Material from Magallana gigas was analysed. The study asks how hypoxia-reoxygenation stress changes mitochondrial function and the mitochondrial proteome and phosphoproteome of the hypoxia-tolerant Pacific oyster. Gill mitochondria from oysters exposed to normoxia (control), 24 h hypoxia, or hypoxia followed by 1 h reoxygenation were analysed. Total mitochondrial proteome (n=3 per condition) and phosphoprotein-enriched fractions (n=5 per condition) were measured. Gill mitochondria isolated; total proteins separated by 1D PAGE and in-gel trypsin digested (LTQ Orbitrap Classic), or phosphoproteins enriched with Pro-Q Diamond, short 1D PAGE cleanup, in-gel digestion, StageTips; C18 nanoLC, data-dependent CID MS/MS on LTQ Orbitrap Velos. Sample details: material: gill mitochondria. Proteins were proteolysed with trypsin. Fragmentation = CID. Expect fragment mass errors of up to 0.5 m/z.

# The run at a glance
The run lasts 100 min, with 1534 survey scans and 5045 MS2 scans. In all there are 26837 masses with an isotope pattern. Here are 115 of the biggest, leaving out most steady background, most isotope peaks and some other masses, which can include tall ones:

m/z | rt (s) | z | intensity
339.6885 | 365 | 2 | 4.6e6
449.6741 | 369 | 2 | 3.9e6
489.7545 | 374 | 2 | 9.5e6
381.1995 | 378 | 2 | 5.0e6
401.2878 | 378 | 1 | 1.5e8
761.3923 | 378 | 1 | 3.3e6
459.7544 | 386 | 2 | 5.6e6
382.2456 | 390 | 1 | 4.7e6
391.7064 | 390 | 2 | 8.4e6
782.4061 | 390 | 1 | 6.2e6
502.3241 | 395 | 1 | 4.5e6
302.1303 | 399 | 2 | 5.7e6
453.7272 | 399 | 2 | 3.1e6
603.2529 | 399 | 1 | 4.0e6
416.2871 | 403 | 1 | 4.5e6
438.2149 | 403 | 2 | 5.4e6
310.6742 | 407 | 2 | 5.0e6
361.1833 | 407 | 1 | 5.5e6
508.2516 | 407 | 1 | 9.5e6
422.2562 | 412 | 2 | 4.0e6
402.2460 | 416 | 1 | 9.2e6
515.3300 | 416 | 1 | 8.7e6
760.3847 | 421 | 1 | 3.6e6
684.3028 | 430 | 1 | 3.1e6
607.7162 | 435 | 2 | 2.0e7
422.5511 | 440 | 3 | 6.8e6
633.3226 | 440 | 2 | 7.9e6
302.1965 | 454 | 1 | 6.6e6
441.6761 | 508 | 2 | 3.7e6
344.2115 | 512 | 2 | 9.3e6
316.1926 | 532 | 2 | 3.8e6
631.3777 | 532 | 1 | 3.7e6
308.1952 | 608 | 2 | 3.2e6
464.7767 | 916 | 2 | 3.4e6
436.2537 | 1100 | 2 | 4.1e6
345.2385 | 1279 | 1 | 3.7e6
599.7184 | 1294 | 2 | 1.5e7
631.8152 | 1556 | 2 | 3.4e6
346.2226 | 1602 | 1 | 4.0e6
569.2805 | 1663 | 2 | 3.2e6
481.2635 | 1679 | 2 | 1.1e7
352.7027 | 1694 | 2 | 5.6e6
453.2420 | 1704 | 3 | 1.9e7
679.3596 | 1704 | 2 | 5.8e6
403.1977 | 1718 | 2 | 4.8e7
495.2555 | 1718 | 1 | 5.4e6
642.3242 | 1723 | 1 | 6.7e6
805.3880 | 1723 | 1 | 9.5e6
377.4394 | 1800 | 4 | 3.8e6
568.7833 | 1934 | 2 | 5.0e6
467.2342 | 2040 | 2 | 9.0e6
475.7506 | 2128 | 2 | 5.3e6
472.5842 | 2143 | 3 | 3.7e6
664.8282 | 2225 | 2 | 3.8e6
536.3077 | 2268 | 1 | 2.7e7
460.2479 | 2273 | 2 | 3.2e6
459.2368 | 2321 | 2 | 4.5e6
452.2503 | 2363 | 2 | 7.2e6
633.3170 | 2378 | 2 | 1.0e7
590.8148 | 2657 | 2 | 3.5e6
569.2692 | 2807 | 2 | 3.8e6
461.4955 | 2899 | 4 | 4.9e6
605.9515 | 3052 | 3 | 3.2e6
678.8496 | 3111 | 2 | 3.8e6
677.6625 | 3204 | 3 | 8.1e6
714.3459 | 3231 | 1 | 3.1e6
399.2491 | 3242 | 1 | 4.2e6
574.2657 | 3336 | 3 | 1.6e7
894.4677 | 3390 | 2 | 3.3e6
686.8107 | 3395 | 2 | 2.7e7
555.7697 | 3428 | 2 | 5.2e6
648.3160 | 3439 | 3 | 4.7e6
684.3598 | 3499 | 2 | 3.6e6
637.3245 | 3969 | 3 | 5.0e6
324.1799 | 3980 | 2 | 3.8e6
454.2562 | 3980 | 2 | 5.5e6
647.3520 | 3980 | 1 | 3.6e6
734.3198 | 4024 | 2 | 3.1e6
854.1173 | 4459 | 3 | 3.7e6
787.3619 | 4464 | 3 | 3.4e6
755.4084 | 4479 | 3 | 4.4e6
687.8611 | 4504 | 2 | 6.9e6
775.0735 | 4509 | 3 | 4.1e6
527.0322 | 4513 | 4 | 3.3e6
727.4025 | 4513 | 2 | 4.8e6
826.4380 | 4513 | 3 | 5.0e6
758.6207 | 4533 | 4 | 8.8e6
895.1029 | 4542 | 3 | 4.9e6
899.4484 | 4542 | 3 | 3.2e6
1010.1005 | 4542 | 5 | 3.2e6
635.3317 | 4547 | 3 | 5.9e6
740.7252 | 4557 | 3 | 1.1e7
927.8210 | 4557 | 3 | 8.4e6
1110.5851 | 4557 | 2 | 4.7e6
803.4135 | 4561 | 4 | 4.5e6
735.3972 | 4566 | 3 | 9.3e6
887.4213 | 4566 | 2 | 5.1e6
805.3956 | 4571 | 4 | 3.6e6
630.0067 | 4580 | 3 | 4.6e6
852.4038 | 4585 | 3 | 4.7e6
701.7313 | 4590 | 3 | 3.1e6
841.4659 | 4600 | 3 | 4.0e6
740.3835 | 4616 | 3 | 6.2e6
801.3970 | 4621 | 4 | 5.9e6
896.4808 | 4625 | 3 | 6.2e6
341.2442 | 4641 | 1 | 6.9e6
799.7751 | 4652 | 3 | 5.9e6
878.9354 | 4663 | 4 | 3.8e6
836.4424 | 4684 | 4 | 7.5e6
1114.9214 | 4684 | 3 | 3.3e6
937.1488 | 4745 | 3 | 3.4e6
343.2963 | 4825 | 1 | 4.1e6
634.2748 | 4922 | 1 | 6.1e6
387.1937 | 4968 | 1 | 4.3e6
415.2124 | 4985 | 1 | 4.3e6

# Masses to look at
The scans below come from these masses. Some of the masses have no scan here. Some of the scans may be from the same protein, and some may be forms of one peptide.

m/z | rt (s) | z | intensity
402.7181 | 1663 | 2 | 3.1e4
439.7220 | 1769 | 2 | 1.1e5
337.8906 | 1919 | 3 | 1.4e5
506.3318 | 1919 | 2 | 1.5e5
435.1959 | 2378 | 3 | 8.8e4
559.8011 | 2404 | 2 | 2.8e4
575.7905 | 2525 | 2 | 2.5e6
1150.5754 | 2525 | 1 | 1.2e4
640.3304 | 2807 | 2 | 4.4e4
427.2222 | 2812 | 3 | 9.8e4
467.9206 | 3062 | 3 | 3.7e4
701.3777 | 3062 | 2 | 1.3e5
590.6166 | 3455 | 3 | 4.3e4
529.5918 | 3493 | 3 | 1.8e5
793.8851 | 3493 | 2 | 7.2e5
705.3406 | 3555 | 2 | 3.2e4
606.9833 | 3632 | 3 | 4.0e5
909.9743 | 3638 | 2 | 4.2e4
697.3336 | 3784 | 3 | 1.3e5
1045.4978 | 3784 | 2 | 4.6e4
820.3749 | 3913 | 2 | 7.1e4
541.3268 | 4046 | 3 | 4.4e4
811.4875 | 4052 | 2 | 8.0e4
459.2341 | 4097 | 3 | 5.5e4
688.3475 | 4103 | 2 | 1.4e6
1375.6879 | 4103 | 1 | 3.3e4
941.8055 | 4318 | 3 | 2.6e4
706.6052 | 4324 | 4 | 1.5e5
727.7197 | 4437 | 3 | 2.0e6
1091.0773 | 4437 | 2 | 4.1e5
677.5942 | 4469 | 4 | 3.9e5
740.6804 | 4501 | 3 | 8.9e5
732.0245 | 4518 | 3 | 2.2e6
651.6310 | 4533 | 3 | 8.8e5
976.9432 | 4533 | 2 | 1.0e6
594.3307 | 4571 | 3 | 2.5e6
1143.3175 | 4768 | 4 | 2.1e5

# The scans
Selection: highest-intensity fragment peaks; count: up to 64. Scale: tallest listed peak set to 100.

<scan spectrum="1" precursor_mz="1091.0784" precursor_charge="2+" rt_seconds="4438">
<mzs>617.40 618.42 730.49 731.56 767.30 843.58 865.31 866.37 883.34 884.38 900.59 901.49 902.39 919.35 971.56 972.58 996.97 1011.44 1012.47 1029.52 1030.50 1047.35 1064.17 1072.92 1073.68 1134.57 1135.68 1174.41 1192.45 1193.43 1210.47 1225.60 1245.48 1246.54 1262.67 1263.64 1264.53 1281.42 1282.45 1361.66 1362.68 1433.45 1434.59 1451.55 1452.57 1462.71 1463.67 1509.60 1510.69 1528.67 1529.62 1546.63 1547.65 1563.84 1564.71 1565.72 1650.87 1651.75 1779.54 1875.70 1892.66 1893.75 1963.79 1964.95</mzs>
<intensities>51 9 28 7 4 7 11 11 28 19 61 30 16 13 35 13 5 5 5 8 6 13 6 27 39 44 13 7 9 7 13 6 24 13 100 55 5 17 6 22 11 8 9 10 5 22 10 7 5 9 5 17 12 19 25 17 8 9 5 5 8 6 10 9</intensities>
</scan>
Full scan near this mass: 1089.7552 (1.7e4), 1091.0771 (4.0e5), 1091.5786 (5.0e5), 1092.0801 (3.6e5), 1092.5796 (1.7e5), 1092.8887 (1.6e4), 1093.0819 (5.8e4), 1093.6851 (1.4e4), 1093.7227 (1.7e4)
Best hit: STLDNSTTVQYAGLISQLAAK, high
Annotation: y12 1262.67, y9 900.59, y12 M+1 1263.64, y6 617.40, y11 1134.57, y10 971.56, y7 730.49, y9-NH3 or y17++ 883.34, b15 1564.71, y14 1462.71, y13 1361.66, y15 1563.84, b15-H2O 1546.63, b12 1281.42, b15 M+1 1565.72, y10 M+1 972.58, y11 M+1 1135.68, b10 1047.35, b11 1210.47, b9 919.35, b15-H2O M+1 1547.65, y13 M+1 1362.68, b19 1963.79, y14 M+1 1463.67, b14 1451.55, b14-NH3 1434.59, b11-H2O 1192.45, b19 M+1 1964.95, b10-H2O 1029.52, y16 1650.87, b18 1892.66, y7 M+1 731.56, y8 843.58, b18 M+1 1893.75, b12 M+1 1282.45, y19++ 996.97, b18-NH3 1875.70, b14 M+1 1452.57

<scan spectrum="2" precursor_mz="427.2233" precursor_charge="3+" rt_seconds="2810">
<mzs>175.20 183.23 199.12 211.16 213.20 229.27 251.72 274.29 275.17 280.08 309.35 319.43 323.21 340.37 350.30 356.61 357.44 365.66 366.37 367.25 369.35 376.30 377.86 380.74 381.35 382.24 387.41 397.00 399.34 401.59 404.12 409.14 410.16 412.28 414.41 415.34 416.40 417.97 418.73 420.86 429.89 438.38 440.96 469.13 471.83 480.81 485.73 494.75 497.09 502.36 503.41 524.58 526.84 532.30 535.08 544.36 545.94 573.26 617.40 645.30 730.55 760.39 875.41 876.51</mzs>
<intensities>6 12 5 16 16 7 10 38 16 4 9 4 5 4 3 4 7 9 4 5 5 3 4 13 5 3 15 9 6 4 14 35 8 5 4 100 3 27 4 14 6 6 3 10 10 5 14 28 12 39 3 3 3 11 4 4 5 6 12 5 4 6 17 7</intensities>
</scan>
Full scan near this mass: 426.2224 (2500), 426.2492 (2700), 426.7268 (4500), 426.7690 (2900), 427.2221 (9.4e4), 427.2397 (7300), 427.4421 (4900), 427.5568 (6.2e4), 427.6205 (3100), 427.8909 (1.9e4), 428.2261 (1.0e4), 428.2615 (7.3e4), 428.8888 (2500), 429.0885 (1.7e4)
Best hit: EYEKLDDLVR, high
Annotation: y4 502.36, y2 274.29, y8++ or b8-H2O++ 494.75, b7-H2O 875.41, y3 387.41, b3-H2O 404.12, y7-H2O++ 420.86, b6-H2O++ 380.74, y5 617.40, b4-H2O 532.30, y4++ 251.72, y6++ 365.66, y5++ 309.35, b7-H2O M+1 876.51, y1 175.20, y7++ 429.89, y3-H2O 369.35, y6 730.55, y4 M+1 503.41

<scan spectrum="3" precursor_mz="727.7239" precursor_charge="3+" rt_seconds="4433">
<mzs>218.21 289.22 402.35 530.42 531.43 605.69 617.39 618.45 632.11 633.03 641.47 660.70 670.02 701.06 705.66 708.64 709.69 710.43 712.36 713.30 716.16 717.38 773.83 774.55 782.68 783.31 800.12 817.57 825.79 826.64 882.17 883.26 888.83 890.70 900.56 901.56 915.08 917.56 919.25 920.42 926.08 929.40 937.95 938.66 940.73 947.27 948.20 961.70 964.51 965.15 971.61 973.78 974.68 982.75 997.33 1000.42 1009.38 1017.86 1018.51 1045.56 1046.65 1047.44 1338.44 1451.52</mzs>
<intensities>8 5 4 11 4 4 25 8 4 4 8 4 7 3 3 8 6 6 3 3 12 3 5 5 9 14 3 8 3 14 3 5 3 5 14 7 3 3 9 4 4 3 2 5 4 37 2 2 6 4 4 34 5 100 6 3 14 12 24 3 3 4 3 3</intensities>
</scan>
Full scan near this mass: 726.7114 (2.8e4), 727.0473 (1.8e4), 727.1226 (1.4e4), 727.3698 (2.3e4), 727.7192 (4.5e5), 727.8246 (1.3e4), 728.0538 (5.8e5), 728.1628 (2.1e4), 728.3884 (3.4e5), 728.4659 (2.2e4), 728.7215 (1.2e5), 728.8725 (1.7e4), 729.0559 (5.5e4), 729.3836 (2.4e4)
Same neutral mass as scan 1, at another charge and at about the same time. Shared peaks include scan 1's b10, y6, y9 and y10.
Best hit: STLDNSTTVQYAGLISQLAAK, fairly high
Annotation: b19++ 982.75, b18++ 947.27, b19-H2O++ 973.78, y6 617.39, b20++ 1018.51, b20-H2O++ 1009.38, y9 900.56, b15++ 783.31, y5 530.42, y15++ 782.68, y2 218.21, b12++ 641.47, b13++ 670.02, y17++ 883.26, y3 289.22, y18++ 940.73, y5 M+1 531.43, y4 402.35, y10 971.61, b10 1047.44

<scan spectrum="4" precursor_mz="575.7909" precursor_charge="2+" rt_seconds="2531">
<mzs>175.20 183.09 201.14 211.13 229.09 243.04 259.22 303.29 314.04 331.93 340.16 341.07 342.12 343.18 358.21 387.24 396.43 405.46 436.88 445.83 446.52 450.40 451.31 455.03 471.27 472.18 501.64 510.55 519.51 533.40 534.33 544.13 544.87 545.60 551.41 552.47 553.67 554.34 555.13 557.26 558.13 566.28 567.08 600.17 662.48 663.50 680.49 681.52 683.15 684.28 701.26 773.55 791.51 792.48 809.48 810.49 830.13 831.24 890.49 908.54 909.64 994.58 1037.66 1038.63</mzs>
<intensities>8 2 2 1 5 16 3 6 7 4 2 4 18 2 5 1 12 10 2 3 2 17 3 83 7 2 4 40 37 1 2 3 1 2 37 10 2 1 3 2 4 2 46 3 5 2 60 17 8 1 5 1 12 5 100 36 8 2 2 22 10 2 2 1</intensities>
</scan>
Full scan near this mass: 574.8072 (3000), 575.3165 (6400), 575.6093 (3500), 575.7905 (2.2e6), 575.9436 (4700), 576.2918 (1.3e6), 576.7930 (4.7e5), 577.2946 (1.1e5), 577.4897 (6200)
Best hit: [Acetyl]-AEVEETFKR, high
Annotation: y6 809.48, y7++ 455.03, y5 680.49, precursor-H2O++ 567.08, y8-H2O++ 510.55, y4 551.41, y8++ 519.51, y6 M+1 810.49, y7 908.54, b3 342.12, y5 M+1 681.52, y3 450.40, b2 243.04, y6-H2O++ 396.43, y6-H2O 791.51, y7 M+1 909.64, y4 M+1 552.47, y6++ 405.46, y1 175.20, b4 471.27, y2 303.29, y5-H2O 662.48, b6 701.26, y7-H2O++ 445.83, b5 600.17, y3 M+1 451.31, y8 1037.66, b4 M+1 472.18, y8 M+1 1038.63

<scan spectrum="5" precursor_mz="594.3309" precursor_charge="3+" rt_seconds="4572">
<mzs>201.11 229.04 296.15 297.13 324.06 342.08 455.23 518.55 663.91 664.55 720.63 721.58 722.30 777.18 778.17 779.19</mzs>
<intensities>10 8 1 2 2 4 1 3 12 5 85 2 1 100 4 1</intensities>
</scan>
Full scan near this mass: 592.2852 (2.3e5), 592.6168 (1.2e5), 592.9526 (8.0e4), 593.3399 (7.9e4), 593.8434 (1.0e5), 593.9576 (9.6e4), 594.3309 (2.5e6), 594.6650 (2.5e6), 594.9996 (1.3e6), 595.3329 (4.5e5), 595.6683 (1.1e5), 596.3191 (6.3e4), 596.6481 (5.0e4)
Best hit: DLILEEFVTFDALKK, fairly high
Annotation: y13++ 777.18, y12++ 720.63, y11++ 663.91, a2 201.11, b2 229.04, b3 342.08, y13+++ 518.55, b4 455.23

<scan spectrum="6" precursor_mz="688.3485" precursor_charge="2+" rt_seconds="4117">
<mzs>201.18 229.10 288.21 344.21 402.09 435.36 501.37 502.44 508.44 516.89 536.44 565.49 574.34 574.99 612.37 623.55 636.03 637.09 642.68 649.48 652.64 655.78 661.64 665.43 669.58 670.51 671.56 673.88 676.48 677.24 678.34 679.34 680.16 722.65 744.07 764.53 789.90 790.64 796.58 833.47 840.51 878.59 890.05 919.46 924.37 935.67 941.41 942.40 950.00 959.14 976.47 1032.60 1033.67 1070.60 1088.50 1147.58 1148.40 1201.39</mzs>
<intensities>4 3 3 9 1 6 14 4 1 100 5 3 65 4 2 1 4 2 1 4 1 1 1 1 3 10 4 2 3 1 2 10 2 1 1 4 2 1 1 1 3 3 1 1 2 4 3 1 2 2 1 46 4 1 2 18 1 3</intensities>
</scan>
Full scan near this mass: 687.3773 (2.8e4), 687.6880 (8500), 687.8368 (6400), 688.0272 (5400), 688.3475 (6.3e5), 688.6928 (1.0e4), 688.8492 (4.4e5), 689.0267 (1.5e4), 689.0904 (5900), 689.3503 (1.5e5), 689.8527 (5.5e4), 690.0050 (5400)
Best hit: DIDPGNDLTFLR, high
Annotation: y9++ 516.89, y10++ 574.34, y9 1032.60, y10 1147.58, precursor-H2O++ 679.34, b3 344.21, y3 435.36, y4 536.44, y5 649.48, y9 M+1 1033.67, y6 764.53, a2 201.18, y8 935.67, b8 840.51, b9 941.41, b2 229.10, y10-H2O++ 565.49, y7 878.59, y2 288.21, b6 612.37, y10 M+1 1148.40, b9 M+1 942.40

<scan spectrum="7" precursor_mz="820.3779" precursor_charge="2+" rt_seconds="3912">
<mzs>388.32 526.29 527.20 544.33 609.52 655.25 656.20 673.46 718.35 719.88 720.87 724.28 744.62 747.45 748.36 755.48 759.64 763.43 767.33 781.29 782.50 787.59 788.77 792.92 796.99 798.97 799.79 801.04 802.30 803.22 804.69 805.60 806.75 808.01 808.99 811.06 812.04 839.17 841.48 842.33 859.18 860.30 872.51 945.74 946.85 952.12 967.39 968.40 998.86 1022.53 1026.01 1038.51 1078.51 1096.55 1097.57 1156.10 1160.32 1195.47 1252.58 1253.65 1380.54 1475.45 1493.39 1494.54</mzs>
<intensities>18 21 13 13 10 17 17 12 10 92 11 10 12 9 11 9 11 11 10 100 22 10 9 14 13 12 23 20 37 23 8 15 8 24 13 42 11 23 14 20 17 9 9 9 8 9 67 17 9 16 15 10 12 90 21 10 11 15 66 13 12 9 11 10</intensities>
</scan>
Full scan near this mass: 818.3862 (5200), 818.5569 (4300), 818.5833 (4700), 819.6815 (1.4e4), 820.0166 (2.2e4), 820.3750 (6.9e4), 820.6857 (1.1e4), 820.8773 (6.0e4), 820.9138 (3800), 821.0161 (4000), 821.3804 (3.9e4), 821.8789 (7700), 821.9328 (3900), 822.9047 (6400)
Best hit: NSWGVEWGDEGYIK, high
Annotation: y7 781.29, y12++ 719.88, y9 1096.55, y8 967.39, y11 1252.58, precursor-H2O++ 811.06, y9 M+1 1097.57, b5-H2O 526.29, b7-NH3 842.33, b3 388.32, b6-NH3 656.20, y8 M+1 968.40, b6-H2O 655.25, b7 859.18, y10 1195.47, y11 M+1 1253.65, b5 544.33, b6 673.46, b12 1380.54, y13++ or y7-H2O 763.43, b13 1493.39, b10 1160.32, b13 M+1 1494.54, y6 724.28, b7 M+1 860.30, b13-H2O 1475.45

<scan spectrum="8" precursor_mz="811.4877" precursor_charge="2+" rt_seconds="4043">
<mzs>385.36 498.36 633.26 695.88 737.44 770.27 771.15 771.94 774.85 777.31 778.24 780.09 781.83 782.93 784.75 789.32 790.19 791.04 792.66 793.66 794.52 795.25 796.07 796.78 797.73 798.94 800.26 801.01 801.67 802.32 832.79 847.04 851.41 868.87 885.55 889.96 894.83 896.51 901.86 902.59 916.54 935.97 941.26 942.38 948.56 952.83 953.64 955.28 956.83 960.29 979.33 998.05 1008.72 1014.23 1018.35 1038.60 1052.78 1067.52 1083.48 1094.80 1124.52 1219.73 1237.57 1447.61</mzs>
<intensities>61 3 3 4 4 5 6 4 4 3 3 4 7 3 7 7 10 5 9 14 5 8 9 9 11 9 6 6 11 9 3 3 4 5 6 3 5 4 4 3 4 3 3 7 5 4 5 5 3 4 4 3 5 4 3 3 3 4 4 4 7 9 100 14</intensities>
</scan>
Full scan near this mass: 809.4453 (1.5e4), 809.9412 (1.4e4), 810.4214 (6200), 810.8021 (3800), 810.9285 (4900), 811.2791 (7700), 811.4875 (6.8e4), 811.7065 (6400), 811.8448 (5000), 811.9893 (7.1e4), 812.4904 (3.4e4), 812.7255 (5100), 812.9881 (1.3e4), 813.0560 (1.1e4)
Best hit: GVIGVIVVNSEGIPIR, fairly high
Annotation: b13 1237.57, y3 385.36, b15 1447.61, precursor-H2O++ 802.32, b13-H2O 1219.73, b12 1124.52, y7 771.15, b9 851.41, b8 737.44, b11 1067.52, y10 1083.48, y4 498.36

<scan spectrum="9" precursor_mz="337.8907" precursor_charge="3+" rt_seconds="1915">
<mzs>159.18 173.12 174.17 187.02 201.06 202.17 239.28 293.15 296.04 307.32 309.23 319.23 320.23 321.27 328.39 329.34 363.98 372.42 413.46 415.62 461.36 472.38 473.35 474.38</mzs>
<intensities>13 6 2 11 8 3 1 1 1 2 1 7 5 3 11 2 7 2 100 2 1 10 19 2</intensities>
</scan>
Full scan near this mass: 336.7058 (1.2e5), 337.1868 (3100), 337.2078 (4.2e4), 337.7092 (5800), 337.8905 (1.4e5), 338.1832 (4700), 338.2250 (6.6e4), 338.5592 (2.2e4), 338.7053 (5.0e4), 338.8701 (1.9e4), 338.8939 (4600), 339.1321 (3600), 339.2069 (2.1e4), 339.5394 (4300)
Best hit: SVVIKIPQK, fairly high
Annotation: y7++ 413.46, a2 159.18, b2 187.02, y6++ 363.98

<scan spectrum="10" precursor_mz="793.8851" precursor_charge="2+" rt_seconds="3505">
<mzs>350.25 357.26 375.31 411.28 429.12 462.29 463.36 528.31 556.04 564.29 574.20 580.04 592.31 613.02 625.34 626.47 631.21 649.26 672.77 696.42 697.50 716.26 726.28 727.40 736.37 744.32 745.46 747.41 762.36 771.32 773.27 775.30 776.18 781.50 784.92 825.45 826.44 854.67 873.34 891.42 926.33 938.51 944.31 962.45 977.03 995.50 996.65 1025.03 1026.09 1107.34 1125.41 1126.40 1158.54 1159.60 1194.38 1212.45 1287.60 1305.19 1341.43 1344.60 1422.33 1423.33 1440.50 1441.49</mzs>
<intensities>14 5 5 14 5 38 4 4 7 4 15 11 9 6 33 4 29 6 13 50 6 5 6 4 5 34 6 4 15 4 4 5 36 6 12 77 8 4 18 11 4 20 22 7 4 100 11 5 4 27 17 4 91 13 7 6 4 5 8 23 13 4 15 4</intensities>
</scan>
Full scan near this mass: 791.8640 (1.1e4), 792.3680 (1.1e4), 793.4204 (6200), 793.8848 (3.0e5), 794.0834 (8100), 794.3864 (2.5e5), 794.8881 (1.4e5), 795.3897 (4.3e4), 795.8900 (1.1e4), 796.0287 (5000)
Best hit: ELGEYGLEAYSEVK, high
Annotation: y9 995.50, y10 1158.54, y7 825.45, y6 696.42, y4 462.29, b7-H2O 744.32, y5 625.34, b6-H2O 631.21, y12 1344.60, y8 938.51, b8-H2O 873.34, b10 1125.41, b5-H2O 574.20, b7 762.36, b4-H2O 411.28, y12++ 672.77, y10 M+1 1159.60, precursor-H2O++ 784.92, b8 891.42, y9 M+1 996.65, y10++ 580.04, b5 592.31, y7 M+1 826.44, b9 962.45, b6 649.26, y6 M+1 697.50, b11 1212.45, b7-H2O M+1 745.46, y3 375.31, y3-H2O 357.26, b4 429.12, b10 M+1 1126.40, y11 1287.60, y5 M+1 626.47, y4 M+1 463.36, a5 564.29

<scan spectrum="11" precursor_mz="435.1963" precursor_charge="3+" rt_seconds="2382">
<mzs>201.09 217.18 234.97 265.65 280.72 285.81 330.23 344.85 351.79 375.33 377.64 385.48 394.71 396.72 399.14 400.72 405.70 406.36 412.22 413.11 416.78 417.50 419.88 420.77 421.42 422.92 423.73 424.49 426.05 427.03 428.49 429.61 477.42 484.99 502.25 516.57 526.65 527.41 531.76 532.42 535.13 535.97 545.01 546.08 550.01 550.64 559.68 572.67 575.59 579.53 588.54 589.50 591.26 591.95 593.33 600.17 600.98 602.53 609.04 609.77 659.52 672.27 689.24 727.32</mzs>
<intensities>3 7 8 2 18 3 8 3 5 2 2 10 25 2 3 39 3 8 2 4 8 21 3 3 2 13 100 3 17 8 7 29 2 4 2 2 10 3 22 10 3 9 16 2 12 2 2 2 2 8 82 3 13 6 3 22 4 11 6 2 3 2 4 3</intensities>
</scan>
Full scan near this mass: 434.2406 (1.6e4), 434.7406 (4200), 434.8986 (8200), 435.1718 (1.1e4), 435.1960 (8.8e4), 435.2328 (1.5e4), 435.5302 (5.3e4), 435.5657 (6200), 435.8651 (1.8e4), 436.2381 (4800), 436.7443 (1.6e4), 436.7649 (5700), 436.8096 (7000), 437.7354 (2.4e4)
Best hit: unassigned

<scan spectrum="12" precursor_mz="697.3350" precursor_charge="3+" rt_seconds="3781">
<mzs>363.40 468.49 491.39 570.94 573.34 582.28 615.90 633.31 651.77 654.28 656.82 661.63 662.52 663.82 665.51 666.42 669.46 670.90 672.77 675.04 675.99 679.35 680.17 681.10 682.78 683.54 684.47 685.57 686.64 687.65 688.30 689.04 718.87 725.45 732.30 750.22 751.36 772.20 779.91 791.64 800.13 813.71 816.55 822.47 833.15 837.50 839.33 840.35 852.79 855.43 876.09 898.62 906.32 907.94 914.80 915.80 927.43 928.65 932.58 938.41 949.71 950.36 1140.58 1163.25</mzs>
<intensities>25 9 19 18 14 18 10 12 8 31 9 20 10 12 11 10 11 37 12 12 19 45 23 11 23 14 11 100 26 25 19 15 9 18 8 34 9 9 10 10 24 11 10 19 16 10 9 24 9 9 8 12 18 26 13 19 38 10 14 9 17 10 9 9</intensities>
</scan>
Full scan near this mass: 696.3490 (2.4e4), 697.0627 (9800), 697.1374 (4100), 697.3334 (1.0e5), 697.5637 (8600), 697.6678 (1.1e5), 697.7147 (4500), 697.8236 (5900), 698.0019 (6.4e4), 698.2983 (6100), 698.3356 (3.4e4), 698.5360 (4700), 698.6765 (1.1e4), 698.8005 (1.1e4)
Best hit: IFDATMATVNVSDAYQSTR, high
Annotation: b6 679.35, y8 927.43, y12++ 670.90, b7 750.22, y5 654.28, b17++ 907.94, y3 or y6++ 363.40, y7 840.35, b6 M+1 680.17, y15++ or y7-H2O 822.47, y4 491.39, b11++ 582.28, y10++ 570.94, y6 725.45, b9 950.36, y10 1140.58, b14++ 718.87, b7 M+1 751.36, y14++ 772.20, b7-H2O 732.30

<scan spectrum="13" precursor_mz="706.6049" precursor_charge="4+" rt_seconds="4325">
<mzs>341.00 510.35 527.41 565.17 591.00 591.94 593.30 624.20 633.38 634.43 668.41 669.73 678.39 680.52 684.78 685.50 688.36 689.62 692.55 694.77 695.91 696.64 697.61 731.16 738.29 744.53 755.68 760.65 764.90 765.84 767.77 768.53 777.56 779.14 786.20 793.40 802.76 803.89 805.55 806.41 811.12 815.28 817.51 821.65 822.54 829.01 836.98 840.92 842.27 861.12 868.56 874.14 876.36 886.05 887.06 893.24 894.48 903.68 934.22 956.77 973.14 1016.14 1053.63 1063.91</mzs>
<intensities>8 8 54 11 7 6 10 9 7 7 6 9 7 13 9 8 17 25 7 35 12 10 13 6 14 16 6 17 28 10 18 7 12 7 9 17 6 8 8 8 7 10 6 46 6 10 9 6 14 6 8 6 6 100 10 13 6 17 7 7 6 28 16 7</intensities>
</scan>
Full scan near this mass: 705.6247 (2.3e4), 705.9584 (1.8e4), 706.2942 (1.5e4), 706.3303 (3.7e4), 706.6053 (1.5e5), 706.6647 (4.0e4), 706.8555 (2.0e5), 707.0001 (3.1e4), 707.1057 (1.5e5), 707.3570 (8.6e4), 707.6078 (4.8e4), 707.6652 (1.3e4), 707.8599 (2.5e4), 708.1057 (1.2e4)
Best hit: KHTLPDLPYDYNALEPYISADIM[Oxidation]K, high
Annotation: b15++ 886.05, y9++ 527.41, b14++ 821.65, b17++ 1016.14, b13++ 764.90, y7 793.40, y9 1053.63, y6 680.52, a7 777.56, y5 593.30, b7 805.55, y6++ 341.00, b6 692.55

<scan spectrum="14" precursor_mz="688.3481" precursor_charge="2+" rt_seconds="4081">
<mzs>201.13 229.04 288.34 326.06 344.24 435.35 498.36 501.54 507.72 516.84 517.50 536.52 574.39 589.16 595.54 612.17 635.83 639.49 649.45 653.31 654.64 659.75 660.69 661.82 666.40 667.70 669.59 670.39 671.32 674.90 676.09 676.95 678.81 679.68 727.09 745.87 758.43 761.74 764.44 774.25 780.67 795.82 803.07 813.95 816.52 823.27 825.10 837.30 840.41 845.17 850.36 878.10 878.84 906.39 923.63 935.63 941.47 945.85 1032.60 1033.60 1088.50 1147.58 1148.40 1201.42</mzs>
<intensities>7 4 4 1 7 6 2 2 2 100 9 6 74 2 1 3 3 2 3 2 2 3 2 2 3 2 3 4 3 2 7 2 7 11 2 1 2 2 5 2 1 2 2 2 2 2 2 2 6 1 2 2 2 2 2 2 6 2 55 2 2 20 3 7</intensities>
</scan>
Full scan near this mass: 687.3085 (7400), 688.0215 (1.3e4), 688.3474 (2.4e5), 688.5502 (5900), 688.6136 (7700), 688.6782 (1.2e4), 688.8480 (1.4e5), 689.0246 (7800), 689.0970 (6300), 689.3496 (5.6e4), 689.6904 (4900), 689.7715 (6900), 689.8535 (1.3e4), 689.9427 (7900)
The same precursor as scan 6. Recurring here: that scan's y3, y5, y6, y8, y9, y9++, y10 and y10++.
Best hit: DIDPGNDLTFLR, high
Annotation: y9++ 516.84, y10++ 574.39, y9 1032.60, y10 1147.58, precursor-H2O++ 679.68, b3 344.24, a2 201.13, y3 435.35, b8 840.41, b9 941.47, y6 764.44, b2 229.04, y2 288.34, y5 649.45, b6 612.17, y10 M+1 1148.40, b10 1088.50, y8 935.63, y9 M+1 1033.60

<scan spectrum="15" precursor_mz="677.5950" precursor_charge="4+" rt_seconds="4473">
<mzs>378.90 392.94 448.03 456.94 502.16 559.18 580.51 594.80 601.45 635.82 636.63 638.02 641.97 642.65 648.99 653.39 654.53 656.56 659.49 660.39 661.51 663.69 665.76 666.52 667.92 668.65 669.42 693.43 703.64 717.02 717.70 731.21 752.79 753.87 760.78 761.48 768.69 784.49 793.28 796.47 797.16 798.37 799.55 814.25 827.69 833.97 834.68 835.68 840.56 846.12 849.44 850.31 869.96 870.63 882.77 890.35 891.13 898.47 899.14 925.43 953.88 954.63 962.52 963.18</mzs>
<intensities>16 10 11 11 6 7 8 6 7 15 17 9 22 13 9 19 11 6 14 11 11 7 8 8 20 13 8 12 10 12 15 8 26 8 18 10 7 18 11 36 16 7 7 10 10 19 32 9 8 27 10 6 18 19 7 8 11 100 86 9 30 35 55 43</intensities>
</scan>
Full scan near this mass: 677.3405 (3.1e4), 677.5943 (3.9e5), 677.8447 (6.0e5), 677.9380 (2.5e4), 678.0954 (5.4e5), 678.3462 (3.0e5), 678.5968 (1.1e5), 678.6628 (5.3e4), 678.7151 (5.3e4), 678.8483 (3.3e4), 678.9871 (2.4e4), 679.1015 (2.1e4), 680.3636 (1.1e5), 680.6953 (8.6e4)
Best hit: ATKEQILQGFADMGIEVDDEIKEK, fairly high
Annotation: y16++ 898.47, y17++ 962.52, y14++ 796.47, b6-H2O 653.39, y13++ 760.78, y15++ 869.96, b7 784.49, b13++ or y19+++ 717.70, b8++ 456.94, y6 761.48, y12++ 703.64, b7++ 392.94, y11++ 638.02, y15+++ 580.51

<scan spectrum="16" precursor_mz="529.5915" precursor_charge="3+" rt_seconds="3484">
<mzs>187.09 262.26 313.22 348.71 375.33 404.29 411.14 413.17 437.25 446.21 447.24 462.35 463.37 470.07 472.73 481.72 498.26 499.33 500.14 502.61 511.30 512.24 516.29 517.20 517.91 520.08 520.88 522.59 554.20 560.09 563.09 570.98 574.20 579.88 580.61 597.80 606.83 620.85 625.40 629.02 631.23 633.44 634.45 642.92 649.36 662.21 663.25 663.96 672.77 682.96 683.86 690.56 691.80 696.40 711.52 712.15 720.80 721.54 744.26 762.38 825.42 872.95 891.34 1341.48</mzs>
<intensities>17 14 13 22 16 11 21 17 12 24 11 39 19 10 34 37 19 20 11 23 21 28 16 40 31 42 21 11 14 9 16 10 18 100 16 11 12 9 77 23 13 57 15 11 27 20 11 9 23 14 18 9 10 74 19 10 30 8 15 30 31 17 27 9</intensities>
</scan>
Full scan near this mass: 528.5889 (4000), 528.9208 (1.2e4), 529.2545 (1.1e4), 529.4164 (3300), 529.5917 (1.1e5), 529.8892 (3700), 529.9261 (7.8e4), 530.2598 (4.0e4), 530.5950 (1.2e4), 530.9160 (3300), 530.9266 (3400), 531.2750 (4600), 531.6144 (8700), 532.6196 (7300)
The same neutral mass as scan 10, in a different charge state and at about the same time. The peaks in common include that scan's b8, y3, y4, y5, y6, y7, y10++ and y12++.
Best hit: ELGEYGLEAYSEVK, high
Annotation: y10++ 579.88, y5 625.40, y6 696.40, y4 462.35, b9++ 481.72, b9-H2O++ 472.73, y7 825.42, b7 762.38, b8 891.34, b6 649.36, b8++ 446.21, y12++ 672.77, y6++ 348.71, b4-H2O 411.14, y9++ 498.26, b5-H2O 574.20, y7++ 413.17, y3 375.33, b6-H2O 631.23, y5++ 313.22, b11++ 606.83, b8-H2O++ 437.25, b11-H2O++ 597.80, y10-H2O++ 570.98, y8++ 470.07, b12 1341.48, y12-H2O++ 663.96

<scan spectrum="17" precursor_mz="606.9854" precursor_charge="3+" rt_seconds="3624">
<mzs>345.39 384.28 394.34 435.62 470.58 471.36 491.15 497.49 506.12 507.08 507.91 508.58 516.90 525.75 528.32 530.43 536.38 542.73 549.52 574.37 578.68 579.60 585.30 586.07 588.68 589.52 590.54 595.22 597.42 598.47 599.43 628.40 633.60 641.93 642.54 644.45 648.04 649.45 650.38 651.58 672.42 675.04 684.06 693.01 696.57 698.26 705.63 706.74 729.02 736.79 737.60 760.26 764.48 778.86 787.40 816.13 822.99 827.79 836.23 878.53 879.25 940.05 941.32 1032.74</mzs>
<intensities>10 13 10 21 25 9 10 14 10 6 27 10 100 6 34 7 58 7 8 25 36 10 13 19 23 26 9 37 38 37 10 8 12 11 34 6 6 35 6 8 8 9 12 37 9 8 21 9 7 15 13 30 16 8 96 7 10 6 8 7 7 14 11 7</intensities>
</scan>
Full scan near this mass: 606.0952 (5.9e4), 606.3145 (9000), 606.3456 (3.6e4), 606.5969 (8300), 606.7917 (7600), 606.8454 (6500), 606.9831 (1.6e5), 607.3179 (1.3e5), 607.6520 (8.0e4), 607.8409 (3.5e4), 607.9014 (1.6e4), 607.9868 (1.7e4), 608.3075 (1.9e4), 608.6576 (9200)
Against scan 6, this peptide measures about 443.25 Da heavier. The peaks in common include scan 6's y4, y5, y6, y7, y9++ and y10++. Shifted by that mass: scan 6's b2 to 672.42 (b6 here), b3 to 787.40 (b7 here).
Best hit: STVRDIDPGNDLTFLR, high
Annotation: y9++ 516.90, b7 787.40, y4 536.38, b13++ 693.01, y5 649.45, b10++ 528.32, b12++ 642.54, y10++ 574.37, b11++ 586.07, y6 764.48, b13-H2O++ 684.06, b7++ 394.34, b15++ 822.99, b6 672.42, y14++ 816.13, y7 878.53, a6 644.45, y5 M+1 650.38

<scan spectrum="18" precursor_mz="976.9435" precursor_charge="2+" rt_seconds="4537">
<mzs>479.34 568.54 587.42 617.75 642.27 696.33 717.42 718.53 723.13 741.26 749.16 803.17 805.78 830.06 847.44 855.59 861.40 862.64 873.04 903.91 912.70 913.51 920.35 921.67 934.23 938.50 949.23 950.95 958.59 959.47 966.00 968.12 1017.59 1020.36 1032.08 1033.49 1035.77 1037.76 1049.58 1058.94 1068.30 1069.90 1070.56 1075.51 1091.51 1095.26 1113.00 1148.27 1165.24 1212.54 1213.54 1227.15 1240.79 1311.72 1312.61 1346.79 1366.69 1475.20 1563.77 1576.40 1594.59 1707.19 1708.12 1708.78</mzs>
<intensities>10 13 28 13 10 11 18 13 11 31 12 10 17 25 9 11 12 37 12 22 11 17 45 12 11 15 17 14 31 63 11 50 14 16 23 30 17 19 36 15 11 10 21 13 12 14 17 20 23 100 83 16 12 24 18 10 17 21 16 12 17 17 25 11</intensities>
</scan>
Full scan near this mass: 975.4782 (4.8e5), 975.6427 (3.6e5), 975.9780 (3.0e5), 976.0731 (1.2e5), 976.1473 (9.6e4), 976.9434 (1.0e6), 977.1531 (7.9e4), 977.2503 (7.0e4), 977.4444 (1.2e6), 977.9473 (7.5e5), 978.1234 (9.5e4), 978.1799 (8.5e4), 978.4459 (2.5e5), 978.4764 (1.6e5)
Best hit: YWEYVYEDSMDLIAR, high
Annotation: y10 1212.54, y10 M+1 1213.54, precursor-H2O++ 968.12, y8 920.35, y9 1049.58, b5 741.26, b7 1033.49, y5 587.42, y11 1311.72, y11 M+1 1312.61, b12 1594.59, b10 1366.69, b4 642.27, b3 479.34

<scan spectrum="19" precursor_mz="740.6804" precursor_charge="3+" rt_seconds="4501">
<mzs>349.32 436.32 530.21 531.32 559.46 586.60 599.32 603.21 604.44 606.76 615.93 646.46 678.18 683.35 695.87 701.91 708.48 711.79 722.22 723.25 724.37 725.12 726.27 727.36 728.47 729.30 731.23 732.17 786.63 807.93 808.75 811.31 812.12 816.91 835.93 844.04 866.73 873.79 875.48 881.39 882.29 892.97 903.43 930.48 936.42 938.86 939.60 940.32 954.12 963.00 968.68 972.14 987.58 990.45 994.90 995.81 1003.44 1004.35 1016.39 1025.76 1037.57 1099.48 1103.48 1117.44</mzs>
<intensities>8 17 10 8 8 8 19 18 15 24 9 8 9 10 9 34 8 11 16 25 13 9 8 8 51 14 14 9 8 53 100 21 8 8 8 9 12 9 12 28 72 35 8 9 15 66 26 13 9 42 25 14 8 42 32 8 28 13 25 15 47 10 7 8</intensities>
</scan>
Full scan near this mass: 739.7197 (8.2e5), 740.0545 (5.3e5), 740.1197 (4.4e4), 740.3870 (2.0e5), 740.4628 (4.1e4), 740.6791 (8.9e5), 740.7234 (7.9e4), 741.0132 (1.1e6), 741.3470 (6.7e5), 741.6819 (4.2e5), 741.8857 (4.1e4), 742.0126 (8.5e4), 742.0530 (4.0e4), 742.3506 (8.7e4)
Best hit: AVNPEGDGYITIDEFYSAMK, high
Annotation: b19++ 1037.57, b18-H2O++ 963.00, y8 990.45, b16++ 892.97, y17++ 968.68, b8-NH3 723.25, b15++ 811.31, y5 599.32, y10++ 603.21, y4 436.32, y18++ 1025.76, b17++ 936.42, b18++ 972.14, b8-NH3 M+1 724.37, y7 875.48, b7 683.35, b12++ 615.93, b9 903.43, b11 1117.44, b11++ 559.46, y3 349.32, y9 1103.48

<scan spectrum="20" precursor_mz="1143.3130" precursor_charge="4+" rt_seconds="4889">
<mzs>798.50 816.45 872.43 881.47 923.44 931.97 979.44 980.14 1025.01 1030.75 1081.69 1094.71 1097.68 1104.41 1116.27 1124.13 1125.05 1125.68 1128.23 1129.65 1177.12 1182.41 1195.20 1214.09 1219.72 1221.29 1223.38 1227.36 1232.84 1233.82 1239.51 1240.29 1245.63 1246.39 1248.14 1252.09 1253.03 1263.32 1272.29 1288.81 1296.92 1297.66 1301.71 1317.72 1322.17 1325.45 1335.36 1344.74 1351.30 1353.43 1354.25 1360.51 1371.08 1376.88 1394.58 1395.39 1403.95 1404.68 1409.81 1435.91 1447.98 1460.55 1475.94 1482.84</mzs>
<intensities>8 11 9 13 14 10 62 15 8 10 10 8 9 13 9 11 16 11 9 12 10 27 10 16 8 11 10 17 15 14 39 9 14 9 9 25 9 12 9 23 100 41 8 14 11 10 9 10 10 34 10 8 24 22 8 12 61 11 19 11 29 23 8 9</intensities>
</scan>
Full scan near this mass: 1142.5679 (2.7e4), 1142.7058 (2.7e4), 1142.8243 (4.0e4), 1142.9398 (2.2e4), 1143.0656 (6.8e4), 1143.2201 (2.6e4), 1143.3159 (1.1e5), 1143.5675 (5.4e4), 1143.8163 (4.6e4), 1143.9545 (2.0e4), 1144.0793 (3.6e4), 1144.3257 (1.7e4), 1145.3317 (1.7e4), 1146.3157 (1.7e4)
Best hit: unknown

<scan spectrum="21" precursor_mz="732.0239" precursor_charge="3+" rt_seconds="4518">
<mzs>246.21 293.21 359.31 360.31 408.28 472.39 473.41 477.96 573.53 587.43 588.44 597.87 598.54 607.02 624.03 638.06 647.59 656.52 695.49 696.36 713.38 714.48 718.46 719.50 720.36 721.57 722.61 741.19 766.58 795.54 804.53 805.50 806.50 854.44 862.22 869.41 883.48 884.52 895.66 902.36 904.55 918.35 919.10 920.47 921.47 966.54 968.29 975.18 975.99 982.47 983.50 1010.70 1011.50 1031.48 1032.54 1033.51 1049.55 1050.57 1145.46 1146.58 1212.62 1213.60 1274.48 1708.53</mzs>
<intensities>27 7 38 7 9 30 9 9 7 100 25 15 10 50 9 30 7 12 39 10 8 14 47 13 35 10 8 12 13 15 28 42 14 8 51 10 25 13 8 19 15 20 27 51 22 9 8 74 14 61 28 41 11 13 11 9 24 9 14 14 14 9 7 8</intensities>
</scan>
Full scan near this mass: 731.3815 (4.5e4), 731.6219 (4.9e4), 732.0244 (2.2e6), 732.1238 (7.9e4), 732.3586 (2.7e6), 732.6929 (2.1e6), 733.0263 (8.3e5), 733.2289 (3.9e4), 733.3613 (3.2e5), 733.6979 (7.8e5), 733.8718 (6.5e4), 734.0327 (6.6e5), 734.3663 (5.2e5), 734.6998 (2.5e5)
Relative to scan 18, this peptide measures about 241.18 Da heavier. Shared peaks include scan 18's y5, y8, y9 and y10. Shifted by that mass: that scan's b3 to 720.36 (b5 here), b4 to 883.48 (b6 here), b5 to 982.47 (b7 here), b7 to 1274.48 (b9 here).
Best hit: LKYWEYVYEDSMDLIAR, high
Annotation: y5 587.43, b15++ 975.18, b7 982.47, y8 920.47, b13++ 862.22, y10++ 607.02, y6 718.46, y7 805.50, b16++ 1010.70, b10++ 695.49, y3 359.31, b5 720.36, b9++ 638.06, y4 472.39, b7 M+1 983.50, b12++ 804.53, y2 246.21, b6 883.48, y5 M+1 588.44, y9 1049.55, y8 M+1 921.47, b14++ 918.35, b12-H2O++ 795.54, y10-H2O++ 597.87, y10 1212.62, y7 M+1 806.50, b6 M+1 884.52, y6 M+1 719.50, y11++ 656.52, y9 M+1 1050.57, y4 M+1 473.41, y10 M+1 1213.60, y14++ 895.66, b8++ 573.53, y11-H2O++ 647.59, b9 1274.48, y3 M+1 360.31

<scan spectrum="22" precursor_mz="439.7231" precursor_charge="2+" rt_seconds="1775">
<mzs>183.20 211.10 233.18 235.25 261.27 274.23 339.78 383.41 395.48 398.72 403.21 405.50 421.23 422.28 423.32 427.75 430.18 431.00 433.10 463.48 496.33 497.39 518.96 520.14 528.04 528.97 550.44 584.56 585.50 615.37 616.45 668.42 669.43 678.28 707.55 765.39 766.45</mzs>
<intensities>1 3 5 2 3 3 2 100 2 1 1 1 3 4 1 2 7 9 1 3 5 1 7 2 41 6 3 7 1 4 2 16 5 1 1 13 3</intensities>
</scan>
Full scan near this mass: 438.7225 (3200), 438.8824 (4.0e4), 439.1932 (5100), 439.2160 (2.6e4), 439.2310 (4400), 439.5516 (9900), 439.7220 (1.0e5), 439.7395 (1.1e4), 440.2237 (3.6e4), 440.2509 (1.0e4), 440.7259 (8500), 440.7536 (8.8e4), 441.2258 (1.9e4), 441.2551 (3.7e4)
Best hit: IPGDFSSR, medium
Annotation: y7++ or b4 383.41, y6 668.42, y7 765.39, precursor-H2O++ 431.00, y4 496.33, y6 M+1 669.43, y7 M+1 766.45, b2 211.10, y4 M+1 497.39

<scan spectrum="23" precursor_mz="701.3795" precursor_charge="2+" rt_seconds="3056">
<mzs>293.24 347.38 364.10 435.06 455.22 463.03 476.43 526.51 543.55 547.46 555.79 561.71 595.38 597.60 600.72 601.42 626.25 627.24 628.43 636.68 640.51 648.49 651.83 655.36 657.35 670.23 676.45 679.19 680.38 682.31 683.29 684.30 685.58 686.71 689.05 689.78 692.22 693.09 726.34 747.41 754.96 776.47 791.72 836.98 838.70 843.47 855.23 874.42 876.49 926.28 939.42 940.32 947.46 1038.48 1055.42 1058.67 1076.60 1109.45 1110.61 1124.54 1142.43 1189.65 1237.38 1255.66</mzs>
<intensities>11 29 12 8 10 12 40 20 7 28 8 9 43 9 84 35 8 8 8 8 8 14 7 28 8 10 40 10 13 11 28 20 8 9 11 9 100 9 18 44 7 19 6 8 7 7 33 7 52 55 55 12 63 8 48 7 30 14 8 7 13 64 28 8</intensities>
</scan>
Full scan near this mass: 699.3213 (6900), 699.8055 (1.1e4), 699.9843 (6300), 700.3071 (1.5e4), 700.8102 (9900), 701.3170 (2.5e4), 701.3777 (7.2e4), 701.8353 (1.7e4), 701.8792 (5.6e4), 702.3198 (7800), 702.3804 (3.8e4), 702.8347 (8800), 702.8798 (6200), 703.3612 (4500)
Best hit: VILEAEAEAESIK, high
Annotation: precursor-H2O++ 692.22, y11 1189.65, y9 947.46, y8 876.49, b10 1055.42, y7 747.41, y11++ 595.38, y6 676.45, y4 476.43, y10 1076.60, y3 347.38, y5 547.46, b6 655.36, b5 526.51, b7 726.34, b11 1142.43, b4 455.22, b12 1255.66, b11-H2O 1124.54, y12++ 651.83, y10-H2O 1058.67

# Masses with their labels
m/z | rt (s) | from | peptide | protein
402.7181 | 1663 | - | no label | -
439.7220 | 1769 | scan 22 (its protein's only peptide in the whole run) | IPGDFSSR (uncertain) | NADH-ubiquinone oxidoreductase chain 3 (Q9T7K2), if the peptide is right (rests on one peptide)
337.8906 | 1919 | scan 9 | SVVIKIPQK | aldehyde dehydrogenase (NAD(+)) (K1QNT7)
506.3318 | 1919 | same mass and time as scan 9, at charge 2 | SVVIKIPQK | aldehyde dehydrogenase (NAD(+)) (K1QNT7)
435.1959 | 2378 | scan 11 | no label | -
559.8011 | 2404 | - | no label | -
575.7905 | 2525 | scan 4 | [Acetyl]-AEVEETFKR | Dynein light chain roadblock (K1QQC1)
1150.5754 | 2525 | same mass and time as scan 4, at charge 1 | [Acetyl]-AEVEETFKR | Dynein light chain roadblock (K1QQC1)
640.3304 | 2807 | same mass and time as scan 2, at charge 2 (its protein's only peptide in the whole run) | EYEKLDDLVR | Uncharacterized protein (K1R6I0) (rests on one peptide)
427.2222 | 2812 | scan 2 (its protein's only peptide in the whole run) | EYEKLDDLVR | Uncharacterized protein (K1R6I0) (rests on one peptide)
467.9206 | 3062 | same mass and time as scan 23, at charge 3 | VILEAEAEAESIK | Band 7 domain-containing protein (A0A8W8L6N7)
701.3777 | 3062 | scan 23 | VILEAEAEAESIK | Band 7 domain-containing protein (A0A8W8L6N7)
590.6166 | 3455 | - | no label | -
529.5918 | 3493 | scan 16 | ELGEYGLEAYSEVK | aldehyde dehydrogenase (NAD(+)) (K1QNT7)
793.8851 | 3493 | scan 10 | ELGEYGLEAYSEVK | aldehyde dehydrogenase (NAD(+)) (K1QNT7)
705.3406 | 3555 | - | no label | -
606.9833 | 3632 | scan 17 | STVRDIDPGNDLTFLR | Dynein light chain roadblock (K1QQC1)
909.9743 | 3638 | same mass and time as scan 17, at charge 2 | STVRDIDPGNDLTFLR | Dynein light chain roadblock (K1QQC1)
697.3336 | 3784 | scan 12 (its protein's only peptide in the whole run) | IFDATMATVNVSDAYQSTR | Mechanosensory protein 2 (K1Q525) (rests on one peptide)
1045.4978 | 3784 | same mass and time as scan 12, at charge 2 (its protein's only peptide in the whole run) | IFDATMATVNVSDAYQSTR | Mechanosensory protein 2 (K1Q525) (rests on one peptide)
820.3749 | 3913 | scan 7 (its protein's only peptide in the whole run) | NSWGVEWGDEGYIK | Cathepsin L (A0A8W8J287) (rests on one peptide)
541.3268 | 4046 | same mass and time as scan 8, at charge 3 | GVIGVIVVNSEGIPIR | Dynein light chain roadblock (K1QQC1)
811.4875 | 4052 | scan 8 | GVIGVIVVNSEGIPIR | Dynein light chain roadblock (K1QQC1)
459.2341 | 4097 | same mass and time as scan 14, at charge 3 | DIDPGNDLTFLR | Dynein light chain roadblock (K1QQC1)
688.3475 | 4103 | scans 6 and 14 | DIDPGNDLTFLR | Dynein light chain roadblock (K1QQC1)
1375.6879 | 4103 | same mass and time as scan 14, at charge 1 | DIDPGNDLTFLR | Dynein light chain roadblock (K1QQC1)
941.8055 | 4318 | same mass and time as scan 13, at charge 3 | KHTLPDLPYDYNALEPYISADIM[Oxidation]K | Superoxide dismutase (A0A8W8JBN8)
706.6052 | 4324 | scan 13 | KHTLPDLPYDYNALEPYISADIM[Oxidation]K | Superoxide dismutase (A0A8W8JBN8)
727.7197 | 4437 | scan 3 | STLDNSTTVQYAGLISQLAAK | Dynein light chain roadblock (K1QQC1)
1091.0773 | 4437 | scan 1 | STLDNSTTVQYAGLISQLAAK | Dynein light chain roadblock (K1QQC1)
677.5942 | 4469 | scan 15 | ATKEQILQGFADMGIEVDDEIKEK | EF-hand domain-containing protein (A0A8W8N9N8)
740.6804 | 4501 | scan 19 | AVNPEGDGYITIDEFYSAMK | EF-hand domain-containing protein (A0A8W8N9N8)
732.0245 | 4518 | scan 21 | LKYWEYVYEDSMDLIAR | Citrate synthase (A0A8W8MWR9)
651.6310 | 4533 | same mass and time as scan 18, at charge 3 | YWEYVYEDSMDLIAR | Citrate synthase (A0A8W8MWR9)
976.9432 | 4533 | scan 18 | YWEYVYEDSMDLIAR | Citrate synthase (A0A8W8MWR9)
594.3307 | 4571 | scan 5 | DLILEEFVTFDALKK | Superoxide dismutase (A0A8W8JBN8)
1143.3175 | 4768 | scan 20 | no label | -

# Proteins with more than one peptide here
- Scans 1, 3, 4, 6, 8, 14 and 17: 5 peptides of Dynein light chain roadblock (CGI_10017923, K1QQC1, Magallana gigas). These scans cover residues 9-17, 23-59 and 62-77 of its 103 residues.
- Scans 5 and 13: 2 peptides of Superoxide dismutase (A0A8W8JBN8, Magallana gigas). These scans cover residues 43-66 and 138-152 of its 240 residues.
- Scans 9, 10 and 16: 2 peptides of aldehyde dehydrogenase (NAD(+)) (CGI_10012671, K1QNT7, Magallana gigas). These scans cover residues 495-517 of its 519 residues.
- Scans 15 and 19: 2 peptides of EF-hand domain-containing protein (A0A8W8N9N8, Magallana gigas). These scans cover residues 81-100 and 126-149 of its 178 residues.
- Scans 18 and 21: 2 peptides of Citrate synthase (A0A8W8MWR9, Magallana gigas). These scans cover residues 194-210 of its 479 residues.